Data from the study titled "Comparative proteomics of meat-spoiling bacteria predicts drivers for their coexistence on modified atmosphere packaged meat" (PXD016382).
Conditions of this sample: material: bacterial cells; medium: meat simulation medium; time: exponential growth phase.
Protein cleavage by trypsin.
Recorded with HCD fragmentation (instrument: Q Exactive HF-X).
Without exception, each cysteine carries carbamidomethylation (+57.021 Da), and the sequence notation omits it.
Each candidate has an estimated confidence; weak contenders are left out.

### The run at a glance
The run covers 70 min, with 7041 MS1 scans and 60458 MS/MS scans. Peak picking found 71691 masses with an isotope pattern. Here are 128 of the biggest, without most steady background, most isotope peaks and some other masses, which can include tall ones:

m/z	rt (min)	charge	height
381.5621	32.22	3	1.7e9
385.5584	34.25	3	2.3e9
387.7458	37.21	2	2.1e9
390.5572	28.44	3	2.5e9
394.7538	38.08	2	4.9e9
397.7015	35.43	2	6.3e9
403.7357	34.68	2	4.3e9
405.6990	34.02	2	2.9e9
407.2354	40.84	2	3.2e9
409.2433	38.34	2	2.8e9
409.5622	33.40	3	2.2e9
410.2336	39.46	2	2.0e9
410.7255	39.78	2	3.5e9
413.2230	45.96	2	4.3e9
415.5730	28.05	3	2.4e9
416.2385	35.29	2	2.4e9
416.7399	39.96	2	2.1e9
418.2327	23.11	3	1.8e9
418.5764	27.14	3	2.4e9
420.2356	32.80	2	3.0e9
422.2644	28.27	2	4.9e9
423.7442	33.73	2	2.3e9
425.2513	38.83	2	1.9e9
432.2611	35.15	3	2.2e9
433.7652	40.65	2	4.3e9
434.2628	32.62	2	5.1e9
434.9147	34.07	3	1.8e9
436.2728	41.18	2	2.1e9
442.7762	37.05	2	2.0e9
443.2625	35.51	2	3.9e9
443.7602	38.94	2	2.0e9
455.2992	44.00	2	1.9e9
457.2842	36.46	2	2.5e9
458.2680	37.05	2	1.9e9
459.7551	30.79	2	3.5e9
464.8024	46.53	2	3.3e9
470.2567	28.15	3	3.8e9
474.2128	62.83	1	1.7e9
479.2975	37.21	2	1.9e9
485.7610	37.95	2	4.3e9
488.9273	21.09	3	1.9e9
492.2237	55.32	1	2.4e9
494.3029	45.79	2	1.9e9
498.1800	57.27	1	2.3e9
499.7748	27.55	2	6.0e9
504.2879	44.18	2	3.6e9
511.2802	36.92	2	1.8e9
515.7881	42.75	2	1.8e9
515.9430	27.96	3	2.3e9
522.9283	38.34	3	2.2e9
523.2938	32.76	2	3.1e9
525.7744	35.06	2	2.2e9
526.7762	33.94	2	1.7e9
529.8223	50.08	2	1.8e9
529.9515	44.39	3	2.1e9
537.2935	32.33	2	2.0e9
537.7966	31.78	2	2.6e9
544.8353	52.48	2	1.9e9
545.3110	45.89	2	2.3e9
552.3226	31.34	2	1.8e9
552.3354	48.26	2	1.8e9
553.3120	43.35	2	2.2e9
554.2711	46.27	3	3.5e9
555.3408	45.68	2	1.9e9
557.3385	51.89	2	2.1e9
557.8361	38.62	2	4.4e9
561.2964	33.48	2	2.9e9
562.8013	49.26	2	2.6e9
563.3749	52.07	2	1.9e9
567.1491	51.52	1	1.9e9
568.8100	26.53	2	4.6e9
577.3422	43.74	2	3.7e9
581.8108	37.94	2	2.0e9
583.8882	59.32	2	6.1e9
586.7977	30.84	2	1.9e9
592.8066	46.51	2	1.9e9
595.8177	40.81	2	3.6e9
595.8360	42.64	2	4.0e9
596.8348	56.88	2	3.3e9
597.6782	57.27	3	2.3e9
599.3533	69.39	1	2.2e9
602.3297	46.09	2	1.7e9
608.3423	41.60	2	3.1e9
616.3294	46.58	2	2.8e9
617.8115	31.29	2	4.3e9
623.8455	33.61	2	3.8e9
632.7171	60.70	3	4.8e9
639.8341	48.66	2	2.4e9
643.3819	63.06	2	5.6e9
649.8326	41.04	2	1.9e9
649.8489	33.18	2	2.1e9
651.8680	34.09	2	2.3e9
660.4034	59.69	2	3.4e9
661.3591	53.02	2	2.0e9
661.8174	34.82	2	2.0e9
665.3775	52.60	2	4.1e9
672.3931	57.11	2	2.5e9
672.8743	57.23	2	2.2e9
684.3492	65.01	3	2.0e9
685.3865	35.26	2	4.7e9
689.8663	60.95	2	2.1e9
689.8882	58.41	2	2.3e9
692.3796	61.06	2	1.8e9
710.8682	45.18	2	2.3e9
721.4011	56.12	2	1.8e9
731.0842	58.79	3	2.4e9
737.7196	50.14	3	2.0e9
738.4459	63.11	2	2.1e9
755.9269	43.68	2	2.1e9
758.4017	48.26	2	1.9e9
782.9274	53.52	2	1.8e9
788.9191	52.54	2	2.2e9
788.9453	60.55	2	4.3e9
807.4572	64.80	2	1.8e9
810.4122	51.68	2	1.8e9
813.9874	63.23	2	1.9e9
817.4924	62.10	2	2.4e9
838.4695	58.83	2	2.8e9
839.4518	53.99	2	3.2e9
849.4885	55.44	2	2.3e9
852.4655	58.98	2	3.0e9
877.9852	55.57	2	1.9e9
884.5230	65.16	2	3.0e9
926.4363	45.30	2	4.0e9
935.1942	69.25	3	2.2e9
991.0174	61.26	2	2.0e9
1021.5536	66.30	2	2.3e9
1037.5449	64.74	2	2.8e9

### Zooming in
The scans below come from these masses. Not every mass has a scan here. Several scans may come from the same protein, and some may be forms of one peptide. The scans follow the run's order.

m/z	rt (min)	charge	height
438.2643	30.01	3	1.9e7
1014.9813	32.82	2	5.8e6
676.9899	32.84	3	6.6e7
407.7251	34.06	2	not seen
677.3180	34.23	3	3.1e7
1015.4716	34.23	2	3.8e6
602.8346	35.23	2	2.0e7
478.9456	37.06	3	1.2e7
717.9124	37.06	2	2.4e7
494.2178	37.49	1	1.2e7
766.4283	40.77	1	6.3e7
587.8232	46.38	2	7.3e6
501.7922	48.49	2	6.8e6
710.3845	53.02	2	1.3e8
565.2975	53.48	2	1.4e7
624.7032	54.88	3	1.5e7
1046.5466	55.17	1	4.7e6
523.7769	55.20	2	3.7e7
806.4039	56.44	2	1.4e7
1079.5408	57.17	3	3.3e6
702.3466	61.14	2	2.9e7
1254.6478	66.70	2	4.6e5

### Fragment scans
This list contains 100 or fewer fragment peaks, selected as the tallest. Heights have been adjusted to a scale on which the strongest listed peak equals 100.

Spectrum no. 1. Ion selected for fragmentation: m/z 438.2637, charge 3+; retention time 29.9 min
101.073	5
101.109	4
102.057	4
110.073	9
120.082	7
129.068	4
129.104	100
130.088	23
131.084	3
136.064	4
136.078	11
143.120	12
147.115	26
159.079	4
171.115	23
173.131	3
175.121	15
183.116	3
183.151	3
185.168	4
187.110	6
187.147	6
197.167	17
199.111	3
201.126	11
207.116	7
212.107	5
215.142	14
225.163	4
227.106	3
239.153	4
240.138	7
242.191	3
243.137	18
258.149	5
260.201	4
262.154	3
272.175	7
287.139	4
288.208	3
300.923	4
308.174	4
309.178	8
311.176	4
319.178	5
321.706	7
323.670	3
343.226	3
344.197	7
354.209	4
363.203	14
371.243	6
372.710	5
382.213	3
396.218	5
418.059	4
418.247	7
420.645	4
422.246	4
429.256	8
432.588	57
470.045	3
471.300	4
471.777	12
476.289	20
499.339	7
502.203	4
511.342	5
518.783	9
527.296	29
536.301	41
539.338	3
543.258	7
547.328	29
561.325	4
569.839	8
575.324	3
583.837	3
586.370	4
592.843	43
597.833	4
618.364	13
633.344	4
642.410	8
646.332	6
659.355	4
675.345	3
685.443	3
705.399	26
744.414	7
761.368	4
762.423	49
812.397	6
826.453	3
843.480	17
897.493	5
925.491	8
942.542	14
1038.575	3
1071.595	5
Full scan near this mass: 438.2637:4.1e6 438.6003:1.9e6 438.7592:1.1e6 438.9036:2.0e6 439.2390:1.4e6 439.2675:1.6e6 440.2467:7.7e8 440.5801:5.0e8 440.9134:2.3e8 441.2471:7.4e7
Peak labels: 147.115 [y1 +K], 260.201 [y2 +I], 471.300 [y4 +PN], 843.480 [y7 +SER], 422.246 [y7^2], 942.542 [y8 +V], 471.777 [y8^2], 1071.595 [y9 +E], 536.301 [y9^2], 592.843 [y10^2 +I], 242.191 [b2 +KI], 527.296 [b9^2], 583.837 [b10^2 +I], 129.104 [y1-18], 130.088 [y1-17], 826.453 [y7-17], 225.163 [b2-17], 354.209 [b3-17], 518.783 [b9-17^2], 575.324 [b10-17^2], 101.109 [a1], 432.588 [precursor-17^3], 102.057 [Imm-E]
Candidate sequences:
1. KIEVSERPNIK (0.99)
Source protein: DUF2129 domain-containing protein (ylbG, A0A1D2LWF4)

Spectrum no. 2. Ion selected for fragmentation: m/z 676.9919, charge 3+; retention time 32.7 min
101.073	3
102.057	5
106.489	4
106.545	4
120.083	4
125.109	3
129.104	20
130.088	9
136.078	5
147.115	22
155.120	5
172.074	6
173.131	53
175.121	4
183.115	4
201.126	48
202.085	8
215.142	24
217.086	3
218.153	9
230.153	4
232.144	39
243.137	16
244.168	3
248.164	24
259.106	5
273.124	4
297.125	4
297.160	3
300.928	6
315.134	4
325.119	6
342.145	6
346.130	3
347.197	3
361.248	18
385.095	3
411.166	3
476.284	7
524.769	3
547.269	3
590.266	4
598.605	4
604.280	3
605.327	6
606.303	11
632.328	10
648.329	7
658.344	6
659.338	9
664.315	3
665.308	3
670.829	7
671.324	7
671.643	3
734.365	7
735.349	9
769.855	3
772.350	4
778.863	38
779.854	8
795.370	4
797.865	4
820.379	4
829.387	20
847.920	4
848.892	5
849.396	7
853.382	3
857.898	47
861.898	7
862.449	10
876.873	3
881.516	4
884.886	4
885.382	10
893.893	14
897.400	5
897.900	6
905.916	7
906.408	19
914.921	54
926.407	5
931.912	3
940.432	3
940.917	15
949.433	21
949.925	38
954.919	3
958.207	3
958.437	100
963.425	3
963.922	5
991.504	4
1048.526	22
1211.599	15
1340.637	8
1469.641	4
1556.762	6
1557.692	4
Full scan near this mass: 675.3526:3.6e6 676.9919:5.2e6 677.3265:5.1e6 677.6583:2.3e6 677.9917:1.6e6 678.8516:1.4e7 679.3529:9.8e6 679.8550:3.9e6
Peak labels: 147.115 [y1 +K], 248.164 [y2 +T], 361.248 [y3 +L], 476.284 [y4 +D], 605.327 [y5 +E], 734.365 [y6 +E], 991.504 [y8 +EK], 1048.526 [y9 +G], 524.769 [y9^2], 1211.599 [y10 +Y], 606.303 [y10^2], 1340.637 [y11 +E], 670.829 [y11^2], 735.349 [y12^2 +E], 778.863 [y13^2 +S], 829.387 [y14^2 +T], 857.898 [y15^2 +G], 914.921 [y16^2 +N], 958.437 [y17^2 +S], 201.126 [b2 +IS], 129.104 [y1-18], 130.088 [y1-17], 230.153 [y2-18], 769.855 [y13-18^2], 820.379 [y14-18^2], 848.892 [y15-18^2], 849.396 [y15-17^2], 905.916 [y16-18^2], 906.408 [y16-17^2], 949.433 [y17-18^2], 949.925 [y17-17^2], 183.115 [b2-18], 297.160 [b3-18], 963.425 [b9-18], 173.131 [a2], 172.074 [internal-NG], 202.085 [internal-SN], 215.142 [internal-LT], 217.086 [internal-SE], 259.106 [internal-SNG], 273.124 [internal-NGT], 346.130 [internal-SEE], 102.057 [Imm-E], 136.078 [Imm-Y], 671.324 [y11^2 13C]
Candidate sequences:
1. ISNGTSEEYGEKEEDLTK (0.99)
Source protein: Bacteriocin transport accessory protein (BTBSAS_310005, A0A2X0S3K6)

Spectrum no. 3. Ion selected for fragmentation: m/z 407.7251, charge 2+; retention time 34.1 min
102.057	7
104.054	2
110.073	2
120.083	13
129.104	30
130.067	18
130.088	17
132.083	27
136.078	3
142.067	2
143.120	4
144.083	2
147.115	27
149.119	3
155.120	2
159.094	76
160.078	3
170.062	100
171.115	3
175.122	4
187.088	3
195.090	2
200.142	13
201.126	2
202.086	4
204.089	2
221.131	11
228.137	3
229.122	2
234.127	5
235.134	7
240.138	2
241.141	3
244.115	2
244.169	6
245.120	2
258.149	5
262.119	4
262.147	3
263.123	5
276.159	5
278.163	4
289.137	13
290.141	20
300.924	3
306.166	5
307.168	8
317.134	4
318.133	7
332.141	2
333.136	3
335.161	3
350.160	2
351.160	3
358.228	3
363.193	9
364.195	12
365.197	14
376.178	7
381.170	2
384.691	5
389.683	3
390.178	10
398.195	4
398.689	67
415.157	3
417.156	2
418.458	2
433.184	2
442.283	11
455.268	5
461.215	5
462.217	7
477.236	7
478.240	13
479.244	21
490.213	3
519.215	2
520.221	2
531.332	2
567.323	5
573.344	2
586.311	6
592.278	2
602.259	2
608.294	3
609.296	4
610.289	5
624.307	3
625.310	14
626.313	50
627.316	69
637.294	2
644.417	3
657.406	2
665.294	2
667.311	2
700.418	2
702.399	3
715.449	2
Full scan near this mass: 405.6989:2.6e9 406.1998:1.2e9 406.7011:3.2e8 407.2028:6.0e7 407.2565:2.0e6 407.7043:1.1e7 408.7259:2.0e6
Peak labels: none made
Candidate sequences: no confident match

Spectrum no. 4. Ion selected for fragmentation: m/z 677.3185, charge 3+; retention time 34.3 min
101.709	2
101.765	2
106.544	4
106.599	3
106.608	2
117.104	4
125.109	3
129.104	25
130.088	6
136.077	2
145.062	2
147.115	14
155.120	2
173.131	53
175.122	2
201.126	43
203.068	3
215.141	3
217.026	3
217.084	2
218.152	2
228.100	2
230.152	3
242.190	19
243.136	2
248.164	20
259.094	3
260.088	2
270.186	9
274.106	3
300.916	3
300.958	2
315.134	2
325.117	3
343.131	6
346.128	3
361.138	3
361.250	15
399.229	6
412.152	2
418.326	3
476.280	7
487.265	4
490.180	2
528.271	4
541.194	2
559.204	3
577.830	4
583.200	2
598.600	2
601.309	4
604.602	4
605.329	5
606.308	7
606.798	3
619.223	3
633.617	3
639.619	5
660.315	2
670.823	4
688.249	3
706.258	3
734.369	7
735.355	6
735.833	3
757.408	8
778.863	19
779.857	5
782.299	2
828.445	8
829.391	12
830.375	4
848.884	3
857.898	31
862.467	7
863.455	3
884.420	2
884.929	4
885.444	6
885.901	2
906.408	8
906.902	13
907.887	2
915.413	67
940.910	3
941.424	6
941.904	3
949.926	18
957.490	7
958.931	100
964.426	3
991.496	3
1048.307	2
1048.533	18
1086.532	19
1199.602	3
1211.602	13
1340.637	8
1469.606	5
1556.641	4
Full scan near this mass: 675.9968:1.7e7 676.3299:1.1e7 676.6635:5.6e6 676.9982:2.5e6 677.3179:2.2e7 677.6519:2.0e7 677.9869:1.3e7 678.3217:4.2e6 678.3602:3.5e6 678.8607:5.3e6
Compared with scan 2, this peptide measures about 0.98 Da heavier. The peaks in common include scan 2's y10, y10^2, y11, y11^2, y12^2, y13^2, y14^2 and y15^2. Moved by the same mass, divided by the ion's charge: scan 2's y16^2 to 915.413, y17^2 to 958.931.
Peak labels: 147.115 [y1 +K], 248.164 [y2 +T], 361.250 [y3 +L], 476.280 [y4 +D], 605.329 [y5 +E], 734.369 [y6 +E], 862.467 [y7 +K], 1048.533 [y9 +GE], 1211.602 [y10 +Y], 606.308 [y10^2], 1340.637 [y11 +E], 670.823 [y11^2], 735.355 [y12^2 +E], 778.863 [y13^2 +S], 829.391 [y14^2 +T], 857.898 [y15^2 +G], 915.413 [y16^2 +N[+0.9840]], 958.931 [y17^2 +S], 639.619 [y17^3], 201.126 [b2 +IS], 129.104 [y1-18], 130.088 [y1-17], 230.152 [y2-18], 906.408 [y16-18^2], 906.902 [y16-17^2], 949.926 [y17-18^2], 173.131 [a2], 203.068 [internal-SN[+0.9840]], 215.141 [internal-LT], 217.084 [internal-SE], 259.094 [internal-EE], 274.106 [internal-N[+0.9840]GT], 346.128 [internal-SEE], 136.077 [Imm-Y]
Candidate sequences:
1. ISN[+0.9840]GTSEEYGEKEEDLTK (0.99)
Source protein: Bacteriocin transport accessory protein (BTBSAS_310005, A0A2X0S3K6)

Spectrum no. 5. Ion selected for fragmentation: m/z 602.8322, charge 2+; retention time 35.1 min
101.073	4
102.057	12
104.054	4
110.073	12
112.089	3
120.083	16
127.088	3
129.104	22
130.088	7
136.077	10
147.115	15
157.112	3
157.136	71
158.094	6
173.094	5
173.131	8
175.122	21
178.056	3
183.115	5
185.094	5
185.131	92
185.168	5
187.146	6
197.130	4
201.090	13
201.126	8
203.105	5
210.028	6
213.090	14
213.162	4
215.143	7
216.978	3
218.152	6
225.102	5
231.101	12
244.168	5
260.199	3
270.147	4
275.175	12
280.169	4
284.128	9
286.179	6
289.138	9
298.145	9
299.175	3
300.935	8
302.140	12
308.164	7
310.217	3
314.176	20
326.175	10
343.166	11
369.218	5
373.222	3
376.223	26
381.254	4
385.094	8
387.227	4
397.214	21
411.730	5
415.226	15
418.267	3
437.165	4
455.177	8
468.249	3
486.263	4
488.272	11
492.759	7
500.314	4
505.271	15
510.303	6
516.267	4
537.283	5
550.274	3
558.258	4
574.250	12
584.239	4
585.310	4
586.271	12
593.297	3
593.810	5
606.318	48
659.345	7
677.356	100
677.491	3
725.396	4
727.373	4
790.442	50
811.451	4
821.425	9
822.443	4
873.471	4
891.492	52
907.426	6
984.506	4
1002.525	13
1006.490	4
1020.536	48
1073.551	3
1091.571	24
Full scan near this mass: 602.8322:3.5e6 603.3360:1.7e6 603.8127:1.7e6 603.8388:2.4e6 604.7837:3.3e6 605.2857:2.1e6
Peak labels: 147.115 [y1 +K], 218.152 [y2 +A], 275.175 [y3 +G], 376.223 [y4 +T], 505.271 [y5 +E], 606.318 [y6 +T], 677.356 [y7 +A], 790.442 [y8 +L], 891.492 [y9 +T], 1020.536 [y10 +E], 1091.571 [y11 +A], 185.131 [b2 +LA], 314.176 [b3 +E], 415.226 [b4 +T], 129.104 [y1-18], 130.088 [y1-17], 201.126 [y2-17], 659.345 [y7-18], 1002.525 [y10-18], 537.283 [y11-18^2], 397.214 [b4-18], 510.303 [b5-18], 157.136 [a2], 286.179 [a3], 387.227 [a4], 173.094 [internal-AT], 187.146 [internal-TL-28], 197.130 [internal-TL-18], 201.090 [internal-AE], 203.105 [internal-ET-28], 213.090 [internal-ET-18], 215.143 [internal-TL], 231.101 [internal-ET], 284.128 [internal-AET-18], 302.140 [internal-AET], 102.057 [Imm-E]
Candidate sequences:
1. LAETLATETGAK (0.99)
Source protein: Zinc ABC transporter substrate-binding protein (CNY62_05500, A0A1D2LNC8)

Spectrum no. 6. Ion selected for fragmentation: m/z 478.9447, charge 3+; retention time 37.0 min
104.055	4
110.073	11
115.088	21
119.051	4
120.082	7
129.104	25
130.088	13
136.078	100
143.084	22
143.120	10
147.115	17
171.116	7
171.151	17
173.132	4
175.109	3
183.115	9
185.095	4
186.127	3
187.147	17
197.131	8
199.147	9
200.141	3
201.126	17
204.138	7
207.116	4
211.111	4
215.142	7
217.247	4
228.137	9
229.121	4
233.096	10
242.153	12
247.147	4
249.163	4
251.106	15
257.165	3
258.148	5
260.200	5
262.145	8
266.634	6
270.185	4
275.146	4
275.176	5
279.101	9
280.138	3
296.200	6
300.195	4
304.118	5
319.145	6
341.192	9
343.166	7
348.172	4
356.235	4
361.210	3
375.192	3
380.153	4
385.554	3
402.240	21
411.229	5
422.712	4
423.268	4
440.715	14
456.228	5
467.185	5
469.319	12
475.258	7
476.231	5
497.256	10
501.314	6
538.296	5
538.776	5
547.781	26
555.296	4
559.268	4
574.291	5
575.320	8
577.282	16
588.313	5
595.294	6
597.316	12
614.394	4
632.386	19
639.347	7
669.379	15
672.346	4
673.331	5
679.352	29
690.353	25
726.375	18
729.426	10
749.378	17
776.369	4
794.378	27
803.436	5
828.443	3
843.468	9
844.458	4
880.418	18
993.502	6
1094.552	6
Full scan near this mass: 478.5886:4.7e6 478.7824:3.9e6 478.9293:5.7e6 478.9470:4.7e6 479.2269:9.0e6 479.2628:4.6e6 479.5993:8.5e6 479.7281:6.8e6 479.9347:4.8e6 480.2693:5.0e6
Peak labels: 147.115 [y1 +K], 275.176 [y2 +Q], 575.320 [y5 +SNV], 690.353 [y6 +D], 803.436 [y7 +L], 257.165 [b2 +KQ], 356.235 [b3 +V], 469.319 [b4 +L], 632.386 [b5 +Y], 129.104 [y1-18], 130.088 [y1-17], 258.148 [y2-17], 672.346 [y6-18], 673.331 [y6-17], 120.082 [b2-18^2], 843.468 [b7-17], 136.078 [Imm-Y]
Candidate sequences:
1. KQVLYLDSNVQK (0.99)
Source protein: Bacteriocin transport accessory protein (BTBSAS_310005, A0A2X0S3K6)
Looks chimeric with: AAVVTIMGHVDHGK/3 at m/z 478.93, with 143.084 [b2], 204.138 [y2], 242.153 [b3], 456.228 [y4], 555.296 [y5], 749.378 [y7], 880.418 [y8], 993.502 [y9], 1094.552 [y10]

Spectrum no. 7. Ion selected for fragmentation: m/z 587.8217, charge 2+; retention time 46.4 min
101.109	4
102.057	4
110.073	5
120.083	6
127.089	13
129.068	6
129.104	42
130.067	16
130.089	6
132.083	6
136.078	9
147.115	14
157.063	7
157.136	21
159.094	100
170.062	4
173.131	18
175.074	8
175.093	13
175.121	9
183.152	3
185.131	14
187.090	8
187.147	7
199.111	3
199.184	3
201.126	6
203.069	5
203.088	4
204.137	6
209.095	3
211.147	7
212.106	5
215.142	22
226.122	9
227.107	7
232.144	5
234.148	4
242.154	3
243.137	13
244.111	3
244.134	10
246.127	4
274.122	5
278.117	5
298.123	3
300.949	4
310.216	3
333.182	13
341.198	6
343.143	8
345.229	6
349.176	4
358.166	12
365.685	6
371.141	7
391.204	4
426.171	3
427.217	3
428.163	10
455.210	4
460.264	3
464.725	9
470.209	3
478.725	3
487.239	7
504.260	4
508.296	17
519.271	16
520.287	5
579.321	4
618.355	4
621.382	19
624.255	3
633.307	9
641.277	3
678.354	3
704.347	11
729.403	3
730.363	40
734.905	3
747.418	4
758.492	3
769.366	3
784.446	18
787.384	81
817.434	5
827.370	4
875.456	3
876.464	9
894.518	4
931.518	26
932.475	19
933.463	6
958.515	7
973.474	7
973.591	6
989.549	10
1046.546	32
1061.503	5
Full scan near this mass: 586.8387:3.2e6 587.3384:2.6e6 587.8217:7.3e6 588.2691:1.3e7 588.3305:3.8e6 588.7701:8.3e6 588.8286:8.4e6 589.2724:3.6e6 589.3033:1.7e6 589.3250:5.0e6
Peak labels: 175.121 [y1 +R], 232.144 [y2 +G], 345.229 [y3 +I], 508.296 [y4 +Y], 621.382 [y5 +L], 784.446 [y6 +Y], 931.518 [y7 +F], 1046.546 [y8 +D], 244.134 [b2 +KD], 391.204 [b3 +F], 226.122 [b2-18], 227.107 [b2-17], 101.109 [a1], 120.083 [Imm-F], 136.078 [Imm-Y]
Candidate sequences:
1. KDFYLYIGR (0.90)
Source protein: Bacteriocin transport accessory protein (BTBSAS_310005, A0A2X0S3K6)

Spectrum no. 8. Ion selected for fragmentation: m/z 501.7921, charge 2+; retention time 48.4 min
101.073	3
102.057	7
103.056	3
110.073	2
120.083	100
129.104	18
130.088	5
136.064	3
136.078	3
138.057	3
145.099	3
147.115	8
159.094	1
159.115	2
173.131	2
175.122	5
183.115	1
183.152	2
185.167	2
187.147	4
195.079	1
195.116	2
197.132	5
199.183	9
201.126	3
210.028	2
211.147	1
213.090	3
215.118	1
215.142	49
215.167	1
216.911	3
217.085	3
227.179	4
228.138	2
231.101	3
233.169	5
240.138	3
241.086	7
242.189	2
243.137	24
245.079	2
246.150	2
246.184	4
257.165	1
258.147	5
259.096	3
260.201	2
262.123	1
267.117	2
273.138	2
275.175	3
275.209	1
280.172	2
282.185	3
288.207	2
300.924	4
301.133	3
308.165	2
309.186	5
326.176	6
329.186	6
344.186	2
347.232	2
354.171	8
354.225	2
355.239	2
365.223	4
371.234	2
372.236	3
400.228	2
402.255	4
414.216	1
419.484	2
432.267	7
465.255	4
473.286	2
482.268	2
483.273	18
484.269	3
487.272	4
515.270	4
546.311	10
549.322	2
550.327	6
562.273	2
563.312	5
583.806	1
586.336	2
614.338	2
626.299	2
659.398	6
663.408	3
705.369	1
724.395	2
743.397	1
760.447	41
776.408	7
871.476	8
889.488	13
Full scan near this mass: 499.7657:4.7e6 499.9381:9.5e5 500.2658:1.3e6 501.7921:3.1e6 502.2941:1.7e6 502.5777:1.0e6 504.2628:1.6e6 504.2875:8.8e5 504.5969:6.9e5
Peak labels: 147.115 [y1 +K], 246.184 [y2 +V], 432.267 [y3 +W], 546.311 [y4 +N], 659.398 [y5 +L], 760.447 [y6 +T], 889.488 [y7 +E], 243.137 [b2 +LE], 344.186 [b3 +T], 129.104 [y1-18], 130.088 [y1-17], 871.476 [y7-18], 326.176 [b3-18], 215.142 [a2], 329.186 [internal-TLN], 414.216 [internal-LNW], 515.270 [internal-TLNW], 102.057 [Imm-E], 159.094 [Imm-W]
Candidate sequences:
1. LETLNWVK (0.99)
Source protein: DUF2129 domain-containing protein (ylbG, A0A1D2LWF4)

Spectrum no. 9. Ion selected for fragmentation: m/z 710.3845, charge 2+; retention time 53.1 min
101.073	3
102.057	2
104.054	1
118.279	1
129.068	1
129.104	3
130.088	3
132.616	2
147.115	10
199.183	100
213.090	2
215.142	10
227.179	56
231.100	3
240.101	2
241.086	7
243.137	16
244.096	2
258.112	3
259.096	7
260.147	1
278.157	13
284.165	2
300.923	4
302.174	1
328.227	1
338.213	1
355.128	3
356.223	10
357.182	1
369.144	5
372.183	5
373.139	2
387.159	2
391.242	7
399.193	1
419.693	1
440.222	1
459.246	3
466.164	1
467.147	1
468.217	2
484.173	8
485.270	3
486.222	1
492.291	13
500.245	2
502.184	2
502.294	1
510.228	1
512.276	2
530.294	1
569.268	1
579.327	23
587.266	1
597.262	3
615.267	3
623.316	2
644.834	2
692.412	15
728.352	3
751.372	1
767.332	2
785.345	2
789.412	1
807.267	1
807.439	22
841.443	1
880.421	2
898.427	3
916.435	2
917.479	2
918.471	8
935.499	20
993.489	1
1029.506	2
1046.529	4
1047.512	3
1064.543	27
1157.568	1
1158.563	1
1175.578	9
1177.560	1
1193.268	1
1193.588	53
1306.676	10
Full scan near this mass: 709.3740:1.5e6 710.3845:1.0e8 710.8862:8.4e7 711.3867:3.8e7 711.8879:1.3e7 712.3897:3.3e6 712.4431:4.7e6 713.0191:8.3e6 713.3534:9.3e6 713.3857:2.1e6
Peak labels: 147.115 [y1 +K], 278.157 [y2 +M], 391.242 [y3 +L], 492.291 [y4 +T], 579.327 [y5 +S], 692.412 [y6 +L], 807.439 [y7 +D], 935.499 [y8 +Q], 1064.543 [y9 +E], 1193.588 [y10 +E], 1306.676 [y11 +L], 227.179 [b2 +IL], 356.223 [b3 +E], 485.270 [b4 +E], 728.352 [b6 +QD], 841.443 [b7 +L], 129.104 [y1-18], 130.088 [y1-17], 260.147 [y2-18], 918.471 [y8-17], 459.246 [y8-18^2], 1046.529 [y9-18], 1047.512 [y9-17], 1175.578 [y10-18], 644.834 [y11-18^2], 338.213 [b3-18], 199.183 [a2], 328.227 [a3], 215.142 [internal-TL], 231.100 [internal-EE-28], 240.101 [internal-EQ-18], 241.086 [internal-EE-18], 243.137 [internal-LE], 244.096 [internal-QD], 258.112 [internal-EQ], 259.096 [internal-EE], 284.165 [internal-LST-18], 302.174 [internal-LST], 355.128 [internal-EQD-18], 357.182 [internal-QDL], 369.144 [internal-EEQ-18], 372.183 [internal-LEE], 373.139 [internal-EQD], 387.159 [internal-EEQ], 486.222 [internal-EQDL], 500.245 [internal-LEEQ], 502.184 [internal-EEQD], 101.073 [Imm-Q], 102.057 [Imm-E], 104.054 [Imm-M]
Candidate sequences:
1. ILEEQDLSTLMK (0.99)
Source protein: Bacteriocin transport accessory protein (BTBSAS_310005, A0A2X0S3K6)

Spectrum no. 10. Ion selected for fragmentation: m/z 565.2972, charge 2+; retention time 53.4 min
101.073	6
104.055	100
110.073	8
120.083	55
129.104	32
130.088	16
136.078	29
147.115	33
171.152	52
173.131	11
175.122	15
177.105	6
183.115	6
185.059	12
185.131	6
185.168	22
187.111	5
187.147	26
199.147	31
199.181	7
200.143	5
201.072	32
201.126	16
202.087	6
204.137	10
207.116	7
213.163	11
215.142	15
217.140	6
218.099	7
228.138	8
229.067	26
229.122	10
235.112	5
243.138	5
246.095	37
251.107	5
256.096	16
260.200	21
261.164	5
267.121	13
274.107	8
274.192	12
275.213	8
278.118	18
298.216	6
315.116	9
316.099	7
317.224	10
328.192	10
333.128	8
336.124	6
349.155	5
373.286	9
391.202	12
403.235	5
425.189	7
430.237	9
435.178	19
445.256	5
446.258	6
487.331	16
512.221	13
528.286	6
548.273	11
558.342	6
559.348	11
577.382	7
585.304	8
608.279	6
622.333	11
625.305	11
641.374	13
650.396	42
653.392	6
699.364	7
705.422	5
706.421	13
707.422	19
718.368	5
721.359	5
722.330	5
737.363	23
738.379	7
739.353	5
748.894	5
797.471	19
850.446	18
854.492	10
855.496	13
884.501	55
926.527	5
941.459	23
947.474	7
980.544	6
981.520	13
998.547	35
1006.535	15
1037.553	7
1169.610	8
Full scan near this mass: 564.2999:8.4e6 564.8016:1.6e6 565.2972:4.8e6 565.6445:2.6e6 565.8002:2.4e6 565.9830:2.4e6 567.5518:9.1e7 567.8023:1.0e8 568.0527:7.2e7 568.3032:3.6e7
Peak labels: 147.115 [y1 +K], 260.200 [y2 +L], 373.286 [y3 +I], 487.331 [y4 +N], 650.396 [y5 +Y], 797.471 [y6 +F], 884.501 [y7 +S], 998.547 [y8 +N], 246.095 [b2 +MN], 333.128 [b3 +S], 129.104 [y1-18], 130.088 [y1-17], 981.520 [y8-17], 229.067 [b2-17], 315.116 [b3-18], 316.099 [b3-17], 218.099 [a2], 349.155 [internal-NSF], 391.202 [internal-YNI], 425.189 [internal-FYN], 512.221 [internal-NSFY], 104.055 [Imm-M], 120.083 [Imm-F], 136.078 [Imm-Y]
Candidate sequences:
1. MNSFYNILK (0.99)
Source protein: DUF4318 domain-containing protein (CNY62_05375, A0A1D2LP85)

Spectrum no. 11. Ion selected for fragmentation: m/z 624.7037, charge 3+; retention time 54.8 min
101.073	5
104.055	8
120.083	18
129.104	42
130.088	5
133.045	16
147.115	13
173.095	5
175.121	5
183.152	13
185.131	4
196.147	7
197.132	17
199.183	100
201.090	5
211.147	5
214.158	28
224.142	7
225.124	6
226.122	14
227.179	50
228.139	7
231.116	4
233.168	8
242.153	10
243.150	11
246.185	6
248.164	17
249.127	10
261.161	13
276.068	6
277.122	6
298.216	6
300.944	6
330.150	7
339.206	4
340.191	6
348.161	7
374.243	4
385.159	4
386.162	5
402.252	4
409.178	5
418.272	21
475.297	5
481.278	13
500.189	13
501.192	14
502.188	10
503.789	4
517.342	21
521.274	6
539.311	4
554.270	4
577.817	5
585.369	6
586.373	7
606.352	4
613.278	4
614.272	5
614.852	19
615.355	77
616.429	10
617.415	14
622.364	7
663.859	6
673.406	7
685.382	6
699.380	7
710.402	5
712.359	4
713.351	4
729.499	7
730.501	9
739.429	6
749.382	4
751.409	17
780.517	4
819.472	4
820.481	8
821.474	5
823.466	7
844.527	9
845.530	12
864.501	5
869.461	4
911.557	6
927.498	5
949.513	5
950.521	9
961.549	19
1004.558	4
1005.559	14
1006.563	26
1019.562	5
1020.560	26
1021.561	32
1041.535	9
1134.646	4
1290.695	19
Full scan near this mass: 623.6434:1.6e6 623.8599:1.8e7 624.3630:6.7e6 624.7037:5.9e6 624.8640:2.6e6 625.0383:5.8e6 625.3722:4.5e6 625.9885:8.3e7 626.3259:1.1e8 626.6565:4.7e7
Peak labels: 147.115 [y1 +K], 261.161 [y2 +N], 374.243 [y3 +L], 475.297 [y4 +T], 622.364 [y5 +F], 751.409 [y6 +E], 864.501 [y7 +I], 961.549 [y8 +P], 481.278 [y8^2], 1290.695 [y11 +PTM], 823.466 [y14^2 +INK], 227.179 [b2 +LI], 911.557 [b8], 129.104 [y1-18], 130.088 [y1-17], 243.150 [y2-18], 199.183 [a2], 330.150 [internal-PTM], 340.191 [internal-PIE], 104.055 [Imm-M], 120.083 [Imm-F]
Candidate sequences:
1. LIINKPTMPIEFTLNK (0.99)
Source protein: DUF4318 domain-containing protein (CNY62_05375, A0A1D2LP85)
Looks chimeric with: QLCDLVVGLTK/2 at m/z 623.36, with 242.153 [b2], 248.164 [y2], 418.272 [y4], 517.342 [y5], 729.499 [y7], 844.527 [y8], 1004.558 [y9]

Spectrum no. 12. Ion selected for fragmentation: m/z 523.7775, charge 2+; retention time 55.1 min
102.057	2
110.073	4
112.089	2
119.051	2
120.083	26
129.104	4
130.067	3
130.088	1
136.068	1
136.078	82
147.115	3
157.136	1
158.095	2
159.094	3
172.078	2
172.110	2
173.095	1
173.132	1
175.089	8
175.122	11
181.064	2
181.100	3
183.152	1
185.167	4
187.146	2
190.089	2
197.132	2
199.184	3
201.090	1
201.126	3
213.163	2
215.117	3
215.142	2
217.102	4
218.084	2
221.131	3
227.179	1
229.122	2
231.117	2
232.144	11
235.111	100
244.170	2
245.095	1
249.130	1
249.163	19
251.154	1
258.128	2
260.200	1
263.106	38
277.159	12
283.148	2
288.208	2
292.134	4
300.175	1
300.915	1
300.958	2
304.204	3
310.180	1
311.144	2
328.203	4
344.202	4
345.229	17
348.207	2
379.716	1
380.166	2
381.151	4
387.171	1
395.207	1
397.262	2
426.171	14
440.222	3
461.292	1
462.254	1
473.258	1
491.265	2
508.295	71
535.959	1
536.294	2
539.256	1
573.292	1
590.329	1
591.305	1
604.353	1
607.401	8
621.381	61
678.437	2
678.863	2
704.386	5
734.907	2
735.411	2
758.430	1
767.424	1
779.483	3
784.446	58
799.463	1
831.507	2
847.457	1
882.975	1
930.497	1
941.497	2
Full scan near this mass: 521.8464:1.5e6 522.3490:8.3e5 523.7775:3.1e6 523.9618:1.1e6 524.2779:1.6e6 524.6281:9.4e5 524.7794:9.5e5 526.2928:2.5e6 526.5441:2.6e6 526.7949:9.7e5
Relative to scan 7, this peptide measures about 128.09 Da lighter. The peaks in common include that scan's y1, y2, y3, y4, y5 and y6.
Peak labels: 175.122 [y1 +R], 232.144 [y2 +G], 345.229 [y3 +I], 508.295 [y4 +Y], 621.381 [y5 +L], 784.446 [y6 +Y], 263.106 [b2 +DF], 426.171 [b3 +Y], 539.256 [b4 +L], 158.095 [y1-17], 215.117 [y2-17], 328.203 [y3-17], 491.265 [y4-17], 604.353 [y5-17], 767.424 [y6-17], 245.095 [b2-18], 235.111 [a2], 249.163 [internal-YL-28], 277.159 [internal-YL], 283.148 [internal-FY-28], 311.144 [internal-FY], 440.222 [internal-YLY], 112.089 [Imm-R-17], 120.083 [Imm-F], 136.078 [Imm-Y]
Candidate sequences:
1. DFYLYIGR (0.99)
Source protein: Bacteriocin transport accessory protein (BTBSAS_310005, A0A2X0S3K6)

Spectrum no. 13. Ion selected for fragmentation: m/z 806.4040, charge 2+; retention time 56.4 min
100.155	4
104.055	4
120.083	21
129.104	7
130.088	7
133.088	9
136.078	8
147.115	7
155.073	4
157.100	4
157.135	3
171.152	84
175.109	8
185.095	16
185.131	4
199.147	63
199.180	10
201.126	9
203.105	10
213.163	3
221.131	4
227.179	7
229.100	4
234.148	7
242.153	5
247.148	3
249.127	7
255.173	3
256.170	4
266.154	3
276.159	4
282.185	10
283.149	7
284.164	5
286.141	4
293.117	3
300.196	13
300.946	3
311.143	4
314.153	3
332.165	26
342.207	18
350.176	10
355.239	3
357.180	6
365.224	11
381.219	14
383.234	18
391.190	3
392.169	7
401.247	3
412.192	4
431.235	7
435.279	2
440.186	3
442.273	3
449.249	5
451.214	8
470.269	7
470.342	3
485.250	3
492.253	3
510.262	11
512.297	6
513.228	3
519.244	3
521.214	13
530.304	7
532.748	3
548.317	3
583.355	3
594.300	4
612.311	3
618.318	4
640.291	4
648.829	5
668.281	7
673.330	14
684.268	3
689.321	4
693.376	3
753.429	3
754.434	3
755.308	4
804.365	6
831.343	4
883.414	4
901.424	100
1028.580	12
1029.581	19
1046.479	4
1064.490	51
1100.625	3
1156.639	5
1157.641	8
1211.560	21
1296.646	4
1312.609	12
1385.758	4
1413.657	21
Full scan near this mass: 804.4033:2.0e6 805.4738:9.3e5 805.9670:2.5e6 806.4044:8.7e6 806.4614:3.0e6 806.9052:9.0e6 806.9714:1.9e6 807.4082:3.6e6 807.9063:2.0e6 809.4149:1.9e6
Peak labels: 147.115 [y1 +K], 234.148 [y2 +S], 381.219 [y3 +F], 510.262 [y4 +E], 673.330 [y5 +Y], 804.365 [y6 +M], 901.424 [y7 +P], 451.214 [y7^2], 1064.490 [y8 +Y], 532.748 [y8^2], 1211.560 [y9 +F], 1312.609 [y10 +T], 1413.657 [y11 +T], 199.147 [b2 +VV], 300.196 [b3 +T], 401.247 [b4 +T], 548.317 [b5 +F], 129.104 [y1-18], 130.088 [y1-17], 492.253 [y4-18], 883.414 [y7-18], 1046.479 [y8-18], 282.185 [b3-18], 383.234 [b4-18], 530.304 [b5-18], 693.376 [b6-18], 171.152 [a2], 175.109 [internal-TT-28], 185.095 [internal-TT-18], 201.126 [internal-VT], 203.105 [internal-TT], 221.131 [internal-TF-28], 249.127 [internal-TF], 283.149 [internal-FY-28], 293.117 [internal-YE], 311.143 [internal-FY], 332.165 [internal-TTF-18], 350.176 [internal-TTF], 392.169 [internal-YPM], 412.192 [internal-TFY], 440.186 [internal-YEF], 449.249 [internal-VTTF], 521.214 [internal-PMYE], 668.281 [internal-PMYEF], 104.055 [Imm-M], 120.083 [Imm-F], 136.078 [Imm-Y]
Candidate sequences:
1. VVTTFYPMYEFSK (0.99)
Source protein: Zinc ABC transporter substrate-binding protein (CNY62_05500, A0A1D2LNC8)

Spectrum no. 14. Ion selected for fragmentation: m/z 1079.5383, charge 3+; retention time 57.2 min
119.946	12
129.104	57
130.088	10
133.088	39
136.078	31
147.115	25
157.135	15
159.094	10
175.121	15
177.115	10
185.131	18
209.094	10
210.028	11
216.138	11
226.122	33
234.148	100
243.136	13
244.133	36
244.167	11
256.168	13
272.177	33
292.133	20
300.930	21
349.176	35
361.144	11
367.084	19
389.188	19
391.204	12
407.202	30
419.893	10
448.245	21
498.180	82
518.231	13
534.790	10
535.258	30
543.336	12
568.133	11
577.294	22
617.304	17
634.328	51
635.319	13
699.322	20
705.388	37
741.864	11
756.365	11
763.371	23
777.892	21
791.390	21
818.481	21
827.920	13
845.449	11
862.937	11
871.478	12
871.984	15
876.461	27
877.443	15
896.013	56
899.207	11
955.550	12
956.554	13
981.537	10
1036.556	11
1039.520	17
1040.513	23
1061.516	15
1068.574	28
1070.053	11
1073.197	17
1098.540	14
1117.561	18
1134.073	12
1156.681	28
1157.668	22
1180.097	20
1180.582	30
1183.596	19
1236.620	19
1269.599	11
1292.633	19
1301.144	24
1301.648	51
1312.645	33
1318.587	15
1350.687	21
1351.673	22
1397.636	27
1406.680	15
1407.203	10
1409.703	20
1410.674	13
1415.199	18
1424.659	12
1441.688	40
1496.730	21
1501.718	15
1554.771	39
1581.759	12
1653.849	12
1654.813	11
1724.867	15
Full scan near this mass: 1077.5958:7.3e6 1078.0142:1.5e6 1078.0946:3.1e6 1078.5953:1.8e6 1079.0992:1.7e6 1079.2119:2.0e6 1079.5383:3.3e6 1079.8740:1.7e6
Peak labels: 147.115 [y1 +K], 234.148 [y2 +S], 349.176 [y3 +D], 448.245 [y4 +V], 577.294 [y5 +E], 705.388 [y6 +K], 818.481 [y7 +I], 981.537 [y8 +Y], 1068.574 [y9 +S], 534.790 [y9^2], 1183.596 [y10 +D], 1312.645 [y11 +E], 1441.688 [y12 +E], 1554.771 [y13 +L], 777.892 [y13^2], 1653.849 [y14 +V], 1724.867 [y15 +A], 862.937 [y15^2], 1098.540 [y19^2], 1236.620 [y21^2 +LY], 1301.144 [y22^2 +E], 1350.687 [y23^2 +V], 244.133 [b2 +DK], 407.202 [b3 +Y], 535.258 [b4 +Q], 634.328 [b5 +V], 763.371 [b6 +E], 876.461 [b7 +L], 1039.520 [b8 +Y], 1397.636 [b11 +NDE], 699.322 [b11^2], 1581.759 [b13 +IA], 791.390 [b13^2], 129.104 [y1-18], 130.088 [y1-17], 1424.659 [y12-17], 1292.633 [y22-17^2], 226.122 [b2-18], 389.188 [b3-18], 518.231 [b4-17], 617.304 [b5-17], 216.138 [a2], 1073.197 [precursor-17^3], 157.135 [internal-IA-28], 185.131 [internal-IA], 243.136 [internal-EL], 292.133 [internal-YQ], 391.204 [internal-YQV], 136.078 [Imm-Y], 1301.648 [y22^2 13C]
Candidate sequences:
1. DKYQVELYNDEIAVLEEDSYIKEVDSK with an M+2 precursor (0.99)
Source protein: Bacteriocin transport accessory protein (BTBSAS_310005, A0A2X0S3K6)

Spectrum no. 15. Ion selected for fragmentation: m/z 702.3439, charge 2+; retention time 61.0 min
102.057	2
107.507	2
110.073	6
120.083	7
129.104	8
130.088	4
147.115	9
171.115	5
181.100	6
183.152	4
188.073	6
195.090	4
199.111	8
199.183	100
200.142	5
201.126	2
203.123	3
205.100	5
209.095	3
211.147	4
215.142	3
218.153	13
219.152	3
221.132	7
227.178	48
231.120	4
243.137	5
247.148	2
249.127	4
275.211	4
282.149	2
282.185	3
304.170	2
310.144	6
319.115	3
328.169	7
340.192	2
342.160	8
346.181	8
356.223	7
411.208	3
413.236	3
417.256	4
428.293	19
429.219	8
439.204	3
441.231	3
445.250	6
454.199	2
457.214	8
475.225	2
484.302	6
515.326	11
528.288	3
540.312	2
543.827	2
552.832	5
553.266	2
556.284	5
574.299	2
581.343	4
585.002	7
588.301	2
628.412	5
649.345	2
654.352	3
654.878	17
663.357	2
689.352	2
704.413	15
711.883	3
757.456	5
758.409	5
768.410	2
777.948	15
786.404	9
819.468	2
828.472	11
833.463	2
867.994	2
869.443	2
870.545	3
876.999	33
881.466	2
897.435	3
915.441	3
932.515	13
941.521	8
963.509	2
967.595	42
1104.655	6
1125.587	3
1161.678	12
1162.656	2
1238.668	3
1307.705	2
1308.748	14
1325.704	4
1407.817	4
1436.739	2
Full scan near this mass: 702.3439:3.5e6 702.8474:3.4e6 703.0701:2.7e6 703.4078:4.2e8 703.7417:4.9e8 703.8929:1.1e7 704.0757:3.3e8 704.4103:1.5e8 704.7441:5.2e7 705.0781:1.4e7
Peak labels: none made
Candidate sequences: unidentified

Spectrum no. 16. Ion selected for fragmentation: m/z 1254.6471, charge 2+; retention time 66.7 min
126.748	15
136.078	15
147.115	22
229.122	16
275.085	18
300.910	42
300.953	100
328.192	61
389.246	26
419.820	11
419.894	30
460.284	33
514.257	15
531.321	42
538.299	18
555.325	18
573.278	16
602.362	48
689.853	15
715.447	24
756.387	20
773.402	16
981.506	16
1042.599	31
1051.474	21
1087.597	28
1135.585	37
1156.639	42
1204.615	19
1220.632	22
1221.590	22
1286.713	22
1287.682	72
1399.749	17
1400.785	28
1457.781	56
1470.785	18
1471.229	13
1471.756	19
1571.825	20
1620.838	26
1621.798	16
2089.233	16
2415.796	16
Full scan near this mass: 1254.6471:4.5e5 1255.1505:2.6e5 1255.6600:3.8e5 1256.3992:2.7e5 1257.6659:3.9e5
Peak labels: 147.115 [y1 +K], 389.246 [y3 +LE], 460.284 [y4 +A], 531.321 [y5 +A], 602.362 [y6 +A], 715.447 [y7 +L], 1042.599 [y11], 1156.639 [y12 +N], 1287.682 [y13 +M], 1400.785 [y14 +L], 1457.781 [y15 +G], 1620.838 [y16 +Y], 229.122 [b2 +LD], 328.192 [b3 +V], 555.325 [b5 +IN], 773.402 [b7 +MS], 1051.474 [b9 +DY], 1221.590 [b11 +GL], 538.299 [b5-17], 136.078 [Imm-Y]
Candidate sequences:
1. LDVINMSDYGLMNGGNVLAAALEK (0.99)
Source protein: Oligo-alpha-mannoside phosphotransferase system enzyme IIB (gmuB, A0A1D2KES4)

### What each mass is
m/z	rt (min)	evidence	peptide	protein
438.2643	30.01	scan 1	KIEVSERPNIK	ylbG
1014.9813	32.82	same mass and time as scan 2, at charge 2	ISNGTSEEYGEKEEDLTK	Bacteriocin transport accessory protein (A0A2X0S3K6)
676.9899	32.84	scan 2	ISNGTSEEYGEKEEDLTK	Bacteriocin transport accessory protein (A0A2X0S3K6)
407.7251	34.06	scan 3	unknown	-
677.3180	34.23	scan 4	ISN[+0.9840]GTSEEYGEKEEDLTK	Bacteriocin transport accessory protein (A0A2X0S3K6)
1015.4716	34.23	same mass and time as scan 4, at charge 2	ISN[+0.9840]GTSEEYGEKEEDLTK	Bacteriocin transport accessory protein (A0A2X0S3K6)
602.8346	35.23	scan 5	LAETLATETGAK	Zinc ABC transporter substrate-binding protein (A0A1D2LNC8)
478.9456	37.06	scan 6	KQVLYLDSNVQK	Bacteriocin transport accessory protein (A0A2X0S3K6)
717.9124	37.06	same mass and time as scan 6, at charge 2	KQVLYLDSNVQK	Bacteriocin transport accessory protein (A0A2X0S3K6)
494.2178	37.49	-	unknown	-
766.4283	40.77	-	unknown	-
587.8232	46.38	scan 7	KDFYLYIGR	Bacteriocin transport accessory protein (A0A2X0S3K6)
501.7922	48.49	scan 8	LETLNWVK	ylbG
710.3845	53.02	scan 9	ILEEQDLSTLMK	Bacteriocin transport accessory protein (A0A2X0S3K6)
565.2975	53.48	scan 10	MNSFYNILK	DUF4318 domain-containing protein (A0A1D2LP85)
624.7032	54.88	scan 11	LIINKPTMPIEFTLNK	DUF4318 domain-containing protein (A0A1D2LP85)
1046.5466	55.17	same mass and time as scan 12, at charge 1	DFYLYIGR	Bacteriocin transport accessory protein (A0A2X0S3K6)
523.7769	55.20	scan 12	DFYLYIGR	Bacteriocin transport accessory protein (A0A2X0S3K6)
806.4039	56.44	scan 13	VVTTFYPMYEFSK	Zinc ABC transporter substrate-binding protein (A0A1D2LNC8)
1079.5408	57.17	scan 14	DKYQVELYNDEIAVLEEDSYIKEVDSK with an M+2 precursor	Bacteriocin transport accessory protein (A0A2X0S3K6)
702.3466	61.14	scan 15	unknown	-
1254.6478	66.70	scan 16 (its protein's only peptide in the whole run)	LDVINMSDYGLMNGGNVLAAALEK	gmuB (rests on one peptide)

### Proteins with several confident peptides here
- Scans 1 and 8: 2 peptides of DUF2129 domain-containing protein (ylbG, A0A1D2LWF4). These scans cover residues 56-74 of its 92 residues.
- Scans 2, 4, 6, 7, 9, 12 and 14: 6 peptides of Bacteriocin transport accessory protein (BTBSAS_310005, A0A2X0S3K6). These scans cover residues 38-49, 56-82, 92-100, 122-133 and 158-175 of its 180 residues.
- Scans 5 and 13: 2 peptides of Zinc ABC transporter substrate-binding protein (CNY62_05500, A0A1D2LNC8). These scans cover residues 38-50 and 281-292 of its 329 residues.
- Scans 10 and 11: 2 peptides of DUF4318 domain-containing protein (CNY62_05375, A0A1D2LP85). These scans cover residues 1-9 and 46-61 of its 83 residues.